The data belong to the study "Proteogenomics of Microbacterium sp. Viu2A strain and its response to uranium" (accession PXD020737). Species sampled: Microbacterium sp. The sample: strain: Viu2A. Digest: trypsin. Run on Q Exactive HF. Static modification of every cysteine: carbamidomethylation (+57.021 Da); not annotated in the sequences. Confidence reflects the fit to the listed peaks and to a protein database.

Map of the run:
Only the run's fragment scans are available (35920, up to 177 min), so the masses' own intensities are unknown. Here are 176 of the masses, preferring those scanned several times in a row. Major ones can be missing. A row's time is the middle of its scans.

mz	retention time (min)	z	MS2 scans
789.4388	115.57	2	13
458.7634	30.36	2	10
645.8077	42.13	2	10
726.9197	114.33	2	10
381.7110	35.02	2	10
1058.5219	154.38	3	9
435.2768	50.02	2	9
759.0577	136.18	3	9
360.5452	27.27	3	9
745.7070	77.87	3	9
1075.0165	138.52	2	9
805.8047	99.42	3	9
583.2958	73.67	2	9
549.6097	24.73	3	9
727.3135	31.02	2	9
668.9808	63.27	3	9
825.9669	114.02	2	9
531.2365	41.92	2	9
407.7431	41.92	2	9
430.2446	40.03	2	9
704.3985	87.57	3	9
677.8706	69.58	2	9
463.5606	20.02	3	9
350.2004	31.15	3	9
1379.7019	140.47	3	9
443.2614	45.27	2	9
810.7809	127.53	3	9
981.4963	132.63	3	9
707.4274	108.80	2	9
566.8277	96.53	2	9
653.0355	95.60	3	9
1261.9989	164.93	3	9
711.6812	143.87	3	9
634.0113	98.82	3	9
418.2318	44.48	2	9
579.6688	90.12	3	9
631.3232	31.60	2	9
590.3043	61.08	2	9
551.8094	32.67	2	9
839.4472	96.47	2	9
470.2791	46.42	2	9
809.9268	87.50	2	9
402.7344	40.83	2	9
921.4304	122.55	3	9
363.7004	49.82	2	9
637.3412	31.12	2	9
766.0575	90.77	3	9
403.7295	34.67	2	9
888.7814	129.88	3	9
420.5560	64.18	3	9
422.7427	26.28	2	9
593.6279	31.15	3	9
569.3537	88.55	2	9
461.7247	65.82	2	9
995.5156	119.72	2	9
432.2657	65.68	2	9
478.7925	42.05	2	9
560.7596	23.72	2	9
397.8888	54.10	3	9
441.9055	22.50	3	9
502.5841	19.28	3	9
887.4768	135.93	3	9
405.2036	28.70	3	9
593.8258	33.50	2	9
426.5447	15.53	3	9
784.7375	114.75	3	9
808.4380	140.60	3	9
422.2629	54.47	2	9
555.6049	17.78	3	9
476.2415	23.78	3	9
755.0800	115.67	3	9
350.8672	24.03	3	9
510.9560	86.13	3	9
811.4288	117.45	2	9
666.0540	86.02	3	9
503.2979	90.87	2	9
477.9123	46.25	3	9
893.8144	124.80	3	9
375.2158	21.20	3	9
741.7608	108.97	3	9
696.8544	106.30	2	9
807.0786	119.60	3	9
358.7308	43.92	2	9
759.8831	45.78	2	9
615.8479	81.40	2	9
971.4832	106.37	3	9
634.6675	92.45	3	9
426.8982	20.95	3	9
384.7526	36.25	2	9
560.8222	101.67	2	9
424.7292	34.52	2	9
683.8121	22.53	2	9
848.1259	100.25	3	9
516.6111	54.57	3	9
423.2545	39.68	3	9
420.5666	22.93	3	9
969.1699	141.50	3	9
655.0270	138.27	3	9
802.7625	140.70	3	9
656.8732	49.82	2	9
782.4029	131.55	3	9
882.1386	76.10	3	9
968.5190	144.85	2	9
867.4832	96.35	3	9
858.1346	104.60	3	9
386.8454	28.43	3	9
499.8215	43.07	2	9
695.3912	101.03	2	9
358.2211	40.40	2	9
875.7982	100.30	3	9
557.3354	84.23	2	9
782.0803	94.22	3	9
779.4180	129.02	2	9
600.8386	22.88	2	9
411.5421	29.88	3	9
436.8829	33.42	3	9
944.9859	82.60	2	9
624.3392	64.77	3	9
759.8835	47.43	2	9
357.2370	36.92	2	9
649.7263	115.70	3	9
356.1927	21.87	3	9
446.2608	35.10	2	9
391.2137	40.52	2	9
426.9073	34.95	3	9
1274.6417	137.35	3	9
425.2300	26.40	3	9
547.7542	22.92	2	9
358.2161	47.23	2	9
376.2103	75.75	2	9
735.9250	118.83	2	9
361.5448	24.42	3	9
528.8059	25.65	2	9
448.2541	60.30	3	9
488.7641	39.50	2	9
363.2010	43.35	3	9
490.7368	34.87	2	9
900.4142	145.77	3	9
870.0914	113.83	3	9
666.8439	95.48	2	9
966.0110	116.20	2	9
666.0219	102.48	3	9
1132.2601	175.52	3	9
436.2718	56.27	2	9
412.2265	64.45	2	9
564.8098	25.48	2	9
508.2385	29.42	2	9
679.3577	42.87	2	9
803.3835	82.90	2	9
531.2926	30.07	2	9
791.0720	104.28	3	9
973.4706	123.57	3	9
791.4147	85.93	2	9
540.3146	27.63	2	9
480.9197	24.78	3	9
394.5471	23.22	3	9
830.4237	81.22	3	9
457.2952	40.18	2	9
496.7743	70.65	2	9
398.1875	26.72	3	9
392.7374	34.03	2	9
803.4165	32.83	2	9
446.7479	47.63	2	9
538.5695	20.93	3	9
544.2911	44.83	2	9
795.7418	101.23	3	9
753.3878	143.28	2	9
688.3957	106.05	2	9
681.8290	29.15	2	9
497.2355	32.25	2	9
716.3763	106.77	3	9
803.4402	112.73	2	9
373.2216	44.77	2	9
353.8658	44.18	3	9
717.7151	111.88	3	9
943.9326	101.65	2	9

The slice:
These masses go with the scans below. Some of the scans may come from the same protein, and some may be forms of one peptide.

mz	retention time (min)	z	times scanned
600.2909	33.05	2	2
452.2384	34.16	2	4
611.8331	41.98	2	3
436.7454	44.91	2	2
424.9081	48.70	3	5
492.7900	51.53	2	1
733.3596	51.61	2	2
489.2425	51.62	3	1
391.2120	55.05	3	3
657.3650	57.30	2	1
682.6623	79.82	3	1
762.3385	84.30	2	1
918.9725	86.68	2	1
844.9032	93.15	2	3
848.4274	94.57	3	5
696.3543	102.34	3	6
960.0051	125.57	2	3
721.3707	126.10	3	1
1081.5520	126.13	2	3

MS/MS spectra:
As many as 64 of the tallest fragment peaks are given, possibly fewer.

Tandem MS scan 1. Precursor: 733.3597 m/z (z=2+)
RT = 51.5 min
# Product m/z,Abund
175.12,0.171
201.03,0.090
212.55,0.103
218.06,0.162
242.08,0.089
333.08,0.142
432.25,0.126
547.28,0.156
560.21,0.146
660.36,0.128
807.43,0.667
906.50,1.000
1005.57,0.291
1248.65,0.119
Assignments: y1 (175.12), y3 (432.25), y4 (547.28), y5 (660.36), y6 (807.43), y7 (906.50), y8 (1005.57), y10 (1248.65), b2 (218.06), b3 (333.08), b5 (560.21)
Match: GCDQVVFLDEKR - 0.99
Protein: branched-chain-amino-acid transaminase (ilvE, A0A4Y4B6E4, Microbacterium maritypicum)

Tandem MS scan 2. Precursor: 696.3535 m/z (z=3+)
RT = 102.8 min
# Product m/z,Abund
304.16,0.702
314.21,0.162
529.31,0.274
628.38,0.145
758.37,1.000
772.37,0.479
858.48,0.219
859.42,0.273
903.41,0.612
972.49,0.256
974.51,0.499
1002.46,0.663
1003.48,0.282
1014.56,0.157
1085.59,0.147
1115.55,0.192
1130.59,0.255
Assignments: y2 (304.16), y6 (758.37), y7 (859.42), y8 (972.49), y9 (1085.59), b6 (772.37), b7 (903.41), b8 (1002.46), b9 (1115.55)
Match: THQYELMVILTPEIDER - 0.90
Protein: 30S ribosomal protein S6 (rpsF, A0ACD4B662, Microbacterium maritypicum)
Likely also present: RGFNIDSLAVGVTEVPGISR, 3+, precursor 696.38. Ions: y5 (529.31), y6 (628.38), b9 (974.51), y10 (1014.56), b11 (1130.59)

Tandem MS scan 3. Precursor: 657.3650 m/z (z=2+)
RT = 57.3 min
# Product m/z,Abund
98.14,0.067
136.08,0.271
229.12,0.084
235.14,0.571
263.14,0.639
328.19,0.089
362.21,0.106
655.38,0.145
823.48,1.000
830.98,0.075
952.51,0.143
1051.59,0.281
Assignments: y7 (655.38), y7(2+) (328.19), y9 (823.48), y10 (952.51), y11 (1051.59), b2 (263.14), b3 (362.21), a2 (235.14), internal-VE (229.12), immonium Y (136.08)
Match: YVVEPAPGIAAAR - 0.90
Protein: Glycosyltransferase 2-like domain-containing protein (MLI01_16540, A0A4Y4B7K1, Microbacterium maritypicum)

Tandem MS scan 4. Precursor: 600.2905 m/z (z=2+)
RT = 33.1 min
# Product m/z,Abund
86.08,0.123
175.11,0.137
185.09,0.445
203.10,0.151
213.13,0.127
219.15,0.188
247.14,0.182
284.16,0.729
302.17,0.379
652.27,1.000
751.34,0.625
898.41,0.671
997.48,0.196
Assignments: y7 (652.27), y8 (751.34), y9 (898.41), y10 (997.48), b2 (203.10), b3 (302.17), b2-H2O (185.09), b3-H2O (284.16), a2 (175.11), internal-VF-CO (219.15), internal-VF (247.14)
Match: TTVFVGSSGCGK - 0.90
Protein: ATP-binding cassette domain-containing protein (NMQ05_00515, A0ACD4B6D3, Microbacterium maritypicum)

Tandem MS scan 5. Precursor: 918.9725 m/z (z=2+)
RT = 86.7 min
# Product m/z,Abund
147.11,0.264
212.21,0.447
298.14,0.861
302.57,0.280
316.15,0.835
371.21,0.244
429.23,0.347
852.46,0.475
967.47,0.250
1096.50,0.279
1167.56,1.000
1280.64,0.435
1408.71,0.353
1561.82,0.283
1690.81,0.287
Assignments: y1 (147.11), y7 (852.46), y8 (967.47), y10 (1167.56), y11 (1280.64), y12 (1408.71), b3 (316.15), b4 (429.23), b14 (1561.82), b15 (1690.81), b3-H2O (298.14)
Match: DSLLQLAEDRGYTVEK - 0.99
Protein: branched-chain-amino-acid transaminase (ilvE, A0A4Y4B6E4, Microbacterium maritypicum)

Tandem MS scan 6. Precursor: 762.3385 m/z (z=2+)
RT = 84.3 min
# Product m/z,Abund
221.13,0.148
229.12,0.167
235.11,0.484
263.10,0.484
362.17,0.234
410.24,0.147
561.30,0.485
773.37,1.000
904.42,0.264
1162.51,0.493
Assignments: y5 (561.30), y8 (904.42), y10 (1162.51), b2 (263.10), b3 (362.17), a2 (235.11), internal-VE (229.12)
Match: DFVEEMPDGLESR - 0.90
Protein: ABC transporter ATP-binding protein (PWF71_15410, A0AAJ5VAH2, Microbacterium maritypicum)

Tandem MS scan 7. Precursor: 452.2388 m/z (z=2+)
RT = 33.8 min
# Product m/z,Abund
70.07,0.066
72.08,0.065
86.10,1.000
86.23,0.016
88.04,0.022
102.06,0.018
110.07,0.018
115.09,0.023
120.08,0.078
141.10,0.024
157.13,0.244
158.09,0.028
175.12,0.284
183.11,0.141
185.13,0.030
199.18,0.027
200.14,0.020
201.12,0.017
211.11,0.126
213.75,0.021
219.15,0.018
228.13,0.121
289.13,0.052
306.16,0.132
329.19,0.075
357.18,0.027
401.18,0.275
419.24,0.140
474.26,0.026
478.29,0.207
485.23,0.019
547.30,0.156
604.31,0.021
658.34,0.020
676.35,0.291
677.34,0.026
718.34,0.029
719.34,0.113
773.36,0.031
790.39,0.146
Assignments: y1 (175.12), y2 (306.16), y3 (419.24), y4 (547.30), y5 (676.35), y6 (790.39), b2 (228.13), b3 (357.18), b4 (485.23), y1-NH3 (158.09), y2-NH3 (289.13), y5-H2O (658.34), y6-NH3 (773.36), b2-NH3 (211.11), a2 (200.14), immonium L/I (86.10), immonium E (102.06)
Match: LNEQIMR - 0.99
Protein: 30S ribosomal protein S6 (rpsF, A0ACD4B662, Microbacterium maritypicum)

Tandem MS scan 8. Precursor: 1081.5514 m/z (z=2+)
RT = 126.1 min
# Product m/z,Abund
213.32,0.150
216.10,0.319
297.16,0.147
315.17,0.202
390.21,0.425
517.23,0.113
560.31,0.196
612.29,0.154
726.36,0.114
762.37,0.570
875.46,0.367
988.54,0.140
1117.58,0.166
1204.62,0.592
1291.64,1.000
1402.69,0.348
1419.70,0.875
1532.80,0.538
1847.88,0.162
Assignments: y4 (390.21), y6 (560.31), y8 (762.37), y9 (875.46), y10 (988.54), y11 (1117.58), y12 (1204.62), y13 (1291.64), y14 (1419.70), y15 (1532.80), b2 (216.10), b3 (315.17), b5 (517.23), y14-NH3 (1402.69), b3-H2O (297.16), b6-H2O (612.29), b7-NH3 (726.36)
Match: NTVSDLLQSSEIISDAVSAGR - 0.99
Protein: Carbonic anhydrase (NMQ05_12100, A0ACD4B2T9, Microbacterium maritypicum)

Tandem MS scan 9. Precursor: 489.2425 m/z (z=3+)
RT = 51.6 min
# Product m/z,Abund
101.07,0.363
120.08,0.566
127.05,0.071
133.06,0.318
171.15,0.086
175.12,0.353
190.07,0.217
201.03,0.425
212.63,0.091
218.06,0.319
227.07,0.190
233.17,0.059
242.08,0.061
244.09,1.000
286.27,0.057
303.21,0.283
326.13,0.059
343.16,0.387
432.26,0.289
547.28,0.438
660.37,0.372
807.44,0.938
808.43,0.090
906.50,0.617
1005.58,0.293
Same neutral mass as scan 1, at another charge and at about the same time. The peaks in common include scan 1's b2, y1, y3, y4, y5, y6, y7 and y8.
Assignments: y1 (175.12), y2 (303.21), y3 (432.26), y4 (547.28), y5 (660.37), y6 (807.44), y7 (906.50), y8 (1005.58), b2 (218.06), a2 (190.07), internal-DQ (244.09), internal-DQV (343.16), immonium Q (101.07), immonium F (120.08)
Match: GCDQVVFLDEKR - 0.99
Protein: branched-chain-amino-acid transaminase (ilvE, A0A4Y4B6E4, Microbacterium maritypicum)

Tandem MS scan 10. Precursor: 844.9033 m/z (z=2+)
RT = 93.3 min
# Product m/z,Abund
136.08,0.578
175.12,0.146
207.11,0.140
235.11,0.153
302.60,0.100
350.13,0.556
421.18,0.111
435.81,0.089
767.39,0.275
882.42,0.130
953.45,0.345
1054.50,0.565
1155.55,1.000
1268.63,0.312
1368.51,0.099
Assignments: y1 (175.12), y6 (767.39), y7 (882.42), y8 (953.45), y9 (1054.50), y10 (1155.55), y11 (1268.63), b2 (235.11), b3 (350.13), b4 (421.18), a2 (207.11), immonium Y (136.08)
Match: YADALTTADNVMTFR - 0.99
Protein: Type I glutamate--ammonia ligase (glnA, A0ACD4BAU1, Microbacterium maritypicum)

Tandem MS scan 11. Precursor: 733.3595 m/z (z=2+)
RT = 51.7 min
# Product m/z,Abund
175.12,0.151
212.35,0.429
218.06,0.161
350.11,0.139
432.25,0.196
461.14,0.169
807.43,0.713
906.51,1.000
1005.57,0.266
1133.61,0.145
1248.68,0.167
Same precursor as scan 1 and at about the same time. The peaks in common include that scan's b2, y1, y3, y6, y7, y8 and y10.
Assignments: y1 (175.12), y3 (432.25), y6 (807.43), y7 (906.51), y8 (1005.57), y9 (1133.61), y10 (1248.68), b2 (218.06), b4 (461.14)
Match: GCDQVVFLDEKR - 0.99
Protein: branched-chain-amino-acid transaminase (ilvE, A0A4Y4B6E4, Microbacterium maritypicum)

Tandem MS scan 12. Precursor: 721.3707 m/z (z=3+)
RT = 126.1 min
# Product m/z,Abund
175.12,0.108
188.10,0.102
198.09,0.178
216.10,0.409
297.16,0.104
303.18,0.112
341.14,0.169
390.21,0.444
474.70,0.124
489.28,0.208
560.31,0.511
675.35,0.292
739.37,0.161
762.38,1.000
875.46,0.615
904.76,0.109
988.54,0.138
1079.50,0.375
Same neutral mass as scan 8, in a different charge state and at about the same time. Shared peaks include scan 8's b2, y4, y6, y8, y9 and y10.
Assignments: y1 (175.12), y3 (303.18), y4 (390.21), y5 (489.28), y6 (560.31), y7 (675.35), y8 (762.38), y9 (875.46), y10 (988.54), b2 (216.10), b2-H2O (198.09), b3-H2O (297.16), a2 (188.10)
Match: NTVSDLLQSSEIISDAVSAGR - 0.99
Protein: Carbonic anhydrase (NMQ05_12100, A0ACD4B2T9, Microbacterium maritypicum)

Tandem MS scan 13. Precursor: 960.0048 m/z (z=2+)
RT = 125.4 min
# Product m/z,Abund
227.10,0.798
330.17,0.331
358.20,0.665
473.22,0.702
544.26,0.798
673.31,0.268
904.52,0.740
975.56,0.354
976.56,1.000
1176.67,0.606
Assignments: y8 (904.52), y9 (975.56), b3 (358.20), b4 (473.22), b5 (544.26), b6 (673.31), b2-H2O (227.10), internal-TID (330.17)
Match: (ac)-TTIDAEATVAPLEFAVTK - 0.90
Protein: branched-chain-amino-acid transaminase (ilvE, A0A4Y4B6E4, Microbacterium maritypicum)

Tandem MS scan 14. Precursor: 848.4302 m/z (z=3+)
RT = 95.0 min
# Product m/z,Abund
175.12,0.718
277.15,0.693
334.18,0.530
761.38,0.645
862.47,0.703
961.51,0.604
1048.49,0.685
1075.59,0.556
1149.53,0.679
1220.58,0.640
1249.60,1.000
Assignments: y1 (175.12), y6 (761.38), y9 (1048.49), y10 (1149.53), y11 (1220.58), b8 (862.47), b10 (1075.59), internal-IY (277.15), internal-GIY (334.18)
Match: KTEGIYAVVNFTATSEATQELDR - 0.90
Protein: 30S ribosomal protein S6 (rpsF, A0ACD4B662, Microbacterium maritypicum)

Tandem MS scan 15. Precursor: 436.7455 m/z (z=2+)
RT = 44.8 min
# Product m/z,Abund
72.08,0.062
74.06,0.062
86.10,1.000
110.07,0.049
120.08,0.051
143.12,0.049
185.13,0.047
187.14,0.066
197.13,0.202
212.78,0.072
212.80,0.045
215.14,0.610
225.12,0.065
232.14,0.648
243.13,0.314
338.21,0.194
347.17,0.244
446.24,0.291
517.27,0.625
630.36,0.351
Assignments: y2 (232.14), y3 (347.17), y4 (446.24), y5 (517.27), y6 (630.36), b2 (243.13), b2-H2O (225.12), b3-H2O (338.21), a2 (215.14), internal-IA (185.13), immonium V (72.08), immonium L/I (86.10)
Match: ELIAVDGR - 0.99
Protein: branched-chain-amino-acid transaminase (ilvE, A0A4Y4B6E4, Microbacterium maritypicum)

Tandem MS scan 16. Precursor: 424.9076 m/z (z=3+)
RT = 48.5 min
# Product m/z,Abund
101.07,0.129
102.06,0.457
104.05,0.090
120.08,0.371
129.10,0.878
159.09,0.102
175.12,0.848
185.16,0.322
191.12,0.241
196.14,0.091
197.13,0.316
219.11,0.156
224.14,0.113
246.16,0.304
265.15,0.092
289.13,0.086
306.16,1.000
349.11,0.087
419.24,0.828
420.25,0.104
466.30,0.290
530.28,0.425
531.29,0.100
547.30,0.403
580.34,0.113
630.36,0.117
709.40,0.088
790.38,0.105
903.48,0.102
Relative to scan 7, the neutral mass is about 369.24 Da heavier. Recurring here: scan 7's y1, y2, y3, y4 and y6.
Assignments: y1 (175.12), y2 (306.16), y3 (419.24), y4 (547.30), y6 (790.38), y7 (903.48), y2-NH3 (289.13), y4-NH3 (530.28), b2-H2O (224.14), b4-NH3 (466.30), b5-NH3 (580.34), a1 (101.07), immonium E (102.06), immonium M (104.05)
Match: QLKLNEQIMR - 0.99
Protein: 30S ribosomal protein S6 (rpsF, A0ACD4B662, Microbacterium maritypicum)

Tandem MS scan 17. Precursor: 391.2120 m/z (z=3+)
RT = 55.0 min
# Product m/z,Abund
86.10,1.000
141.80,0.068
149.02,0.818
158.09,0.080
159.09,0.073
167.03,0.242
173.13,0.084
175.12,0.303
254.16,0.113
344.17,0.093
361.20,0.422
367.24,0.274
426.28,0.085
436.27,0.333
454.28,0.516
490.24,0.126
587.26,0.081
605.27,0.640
Assignments: y1 (175.12), y2 (361.20), y3 (490.24), y4 (605.27), b2 (254.16), b3 (367.24), b4 (454.28), y1-NH3 (158.09), y2-NH3 (344.17), y4-H2O (587.26), b4-H2O (436.27), a4 (426.28), immonium L/I (86.10), immonium W (159.09)
Match: RPISIDEWR - 0.99
Protein: branched-chain-amino-acid transaminase (ilvE, A0A4Y4B6E4, Microbacterium maritypicum)

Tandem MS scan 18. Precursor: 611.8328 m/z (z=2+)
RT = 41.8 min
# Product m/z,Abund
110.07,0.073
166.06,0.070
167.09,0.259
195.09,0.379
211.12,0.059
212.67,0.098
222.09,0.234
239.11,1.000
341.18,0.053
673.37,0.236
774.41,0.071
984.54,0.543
Assignments: y6 (673.37), y7 (774.41), y9 (984.54), b2 (239.11), a2 (211.12), internal-PTAA (341.18), immonium H (110.07)
Match: THPLTPTAAWK - 0.90
Protein: Carbonic anhydrase (NMQ05_12100, A0ACD4B2T9, Microbacterium maritypicum)

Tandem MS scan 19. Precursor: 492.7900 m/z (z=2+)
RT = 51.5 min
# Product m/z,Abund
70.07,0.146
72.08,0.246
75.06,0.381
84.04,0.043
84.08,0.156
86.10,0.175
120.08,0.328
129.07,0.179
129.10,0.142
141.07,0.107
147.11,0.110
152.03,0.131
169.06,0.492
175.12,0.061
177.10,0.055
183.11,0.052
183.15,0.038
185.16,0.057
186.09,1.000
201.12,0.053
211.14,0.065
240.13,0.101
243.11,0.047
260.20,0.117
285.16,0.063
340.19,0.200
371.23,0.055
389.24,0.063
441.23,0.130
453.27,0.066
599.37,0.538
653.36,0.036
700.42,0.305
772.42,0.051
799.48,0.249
Assignments: y1 (147.11), y2 (260.20), y3 (389.24), y5 (599.37), y6 (700.42), b2 (186.09), b3 (285.16), y1-H2O (129.10), y3-H2O (371.23), b2-NH3 (169.06), internal-VT-H2O (183.11), internal-PL-CO (183.15), internal-VT (201.12), internal-PL (211.14), internal-PLE (340.19), internal-TPLE (441.23), internal-PLEL (453.27), immonium P (70.07), immonium V (72.08), immonium E-H2O (84.04), immonium K-NH3 (84.08), immonium L/I (86.10)
Match: GQVTPLELK - 0.99
Protein: Type I glutamate--ammonia ligase (glnA, A0ACD4BAU1, Microbacterium maritypicum)

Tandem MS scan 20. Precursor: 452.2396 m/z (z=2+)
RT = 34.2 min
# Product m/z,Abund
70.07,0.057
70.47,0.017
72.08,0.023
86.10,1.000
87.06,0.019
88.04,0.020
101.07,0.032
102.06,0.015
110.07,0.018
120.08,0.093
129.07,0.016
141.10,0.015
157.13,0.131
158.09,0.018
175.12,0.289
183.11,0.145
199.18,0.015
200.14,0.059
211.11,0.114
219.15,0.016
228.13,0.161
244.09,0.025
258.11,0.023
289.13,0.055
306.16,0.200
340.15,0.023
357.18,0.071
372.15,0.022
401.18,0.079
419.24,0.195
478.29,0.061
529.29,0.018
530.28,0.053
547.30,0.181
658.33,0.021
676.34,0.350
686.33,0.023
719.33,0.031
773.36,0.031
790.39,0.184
The same precursor as scan 7 and at about the same time. The peaks in common include scan 7's b2, b3, y1, y2, y3, y4, y5 and y6.
Assignments: y1 (175.12), y2 (306.16), y3 (419.24), y4 (547.30), y5 (676.34), y6 (790.39), b2 (228.13), b3 (357.18), y1-NH3 (158.09), y2-NH3 (289.13), y4-H2O (529.29), y4-NH3 (530.28), y5-H2O (658.33), y6-NH3 (773.36), b2-NH3 (211.11), b3-NH3 (340.15), a2 (200.14), internal-NE (244.09), internal-EQ (258.11), internal-NEQ (372.15), immonium L/I (86.10), immonium N (87.06), immonium Q (101.07), immonium E (102.06)
Match: LNEQIMR - 0.99
Protein: 30S ribosomal protein S6 (rpsF, A0ACD4B662, Microbacterium maritypicum)

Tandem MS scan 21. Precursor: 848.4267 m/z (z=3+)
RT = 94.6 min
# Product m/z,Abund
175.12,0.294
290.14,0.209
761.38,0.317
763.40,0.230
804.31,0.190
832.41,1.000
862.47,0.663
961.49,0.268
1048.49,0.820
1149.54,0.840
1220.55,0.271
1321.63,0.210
The same precursor as scan 14 and at about the same time. Shared peaks include that scan's b8, y1, y6, y9 and y10.
Assignments: y1 (175.12), y2 (290.14), y6 (761.38), y7 (832.41), y9 (1048.49), y10 (1149.54), y12 (1321.63), b7 (763.40), b8 (862.47)
Match: KTEGIYAVVNFTATSEATQELDR - 0.90
Protein: 30S ribosomal protein S6 (rpsF, A0ACD4B662, Microbacterium maritypicum)

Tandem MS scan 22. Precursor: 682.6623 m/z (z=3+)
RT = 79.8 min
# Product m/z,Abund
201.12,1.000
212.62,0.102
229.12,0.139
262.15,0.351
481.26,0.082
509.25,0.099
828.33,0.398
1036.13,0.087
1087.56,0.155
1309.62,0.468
Assignments: y2 (262.15), y7 (828.33), y12 (1309.62), b2 (229.12), b11-H2O (1087.56), a2 (201.12)
Match: DLTAAQHPVATLFGCSDSR - 0.60; else none of these - 0.40
Protein: Carbonic anhydrase (NMQ05_12100, A0ACD4B2T9, Microbacterium maritypicum), if the peptide is right

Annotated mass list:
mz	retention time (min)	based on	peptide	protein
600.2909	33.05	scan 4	TTVFVGSSGCGK	ATP-binding cassette domain-containing protein (A0ACD4B6D3)
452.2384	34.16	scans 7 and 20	LNEQIMR	rpsF
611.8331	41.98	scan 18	THPLTPTAAWK	Carbonic anhydrase (A0ACD4B2T9)
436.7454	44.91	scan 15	ELIAVDGR	ilvE
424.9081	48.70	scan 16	QLKLNEQIMR	rpsF
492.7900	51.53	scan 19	GQVTPLELK	glnA
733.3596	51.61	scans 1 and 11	GCDQVVFLDEKR	ilvE
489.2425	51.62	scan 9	GCDQVVFLDEKR	ilvE
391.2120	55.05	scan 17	RPISIDEWR	ilvE
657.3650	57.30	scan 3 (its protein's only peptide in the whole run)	YVVEPAPGIAAAR	Glycosyltransferase 2-like domain-containing protein (A0A4Y4B7K1) (rests on one peptide)
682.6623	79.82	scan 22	DLTAAQHPVATLFGCSDSR (uncertain)	Carbonic anhydrase (A0ACD4B2T9), if the peptide is right
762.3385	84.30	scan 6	DFVEEMPDGLESR	ABC transporter ATP-binding protein (A0AAJ5VAH2)
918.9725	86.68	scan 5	DSLLQLAEDRGYTVEK	ilvE
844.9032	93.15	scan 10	YADALTTADNVMTFR	glnA
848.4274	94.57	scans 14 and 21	KTEGIYAVVNFTATSEATQELDR	rpsF
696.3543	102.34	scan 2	THQYELMVILTPEIDER	rpsF
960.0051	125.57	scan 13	(ac)-TTIDAEATVAPLEFAVTK	ilvE
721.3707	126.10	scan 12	NTVSDLLQSSEIISDAVSAGR	Carbonic anhydrase (A0ACD4B2T9)
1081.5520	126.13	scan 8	NTVSDLLQSSEIISDAVSAGR	Carbonic anhydrase (A0ACD4B2T9)

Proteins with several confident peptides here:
- Scans 1, 5, 9, 11, 13, 15 and 17: 5 peptides of branched-chain-amino-acid transaminase (ilvE, A0A4Y4B6E4, Microbacterium maritypicum). These scans cover residues 2-19, 132-139, 229-240 and 274-298 of its 366 residues.
- Scans 2, 7, 14, 16, 20 and 21: 4 peptides of 30S ribosomal protein S6 (rpsF, A0ACD4B662, Microbacterium maritypicum). These scans cover residues 2-18 and 56-88 of its 122 residues.
- Scans 8, 12 and 18: 2 peptides of Carbonic anhydrase (NMQ05_12100, A0ACD4B2T9, Microbacterium maritypicum). These scans cover residues 2-12 and 167-187 of its 229 residues. Scan 22 may belong here too.
- Scans 10 and 19: 2 peptides of Type I glutamate--ammonia ligase (glnA, A0ACD4BAU1, Microbacterium maritypicum). These scans cover residues 199-213 and 431-439 of its 445 residues.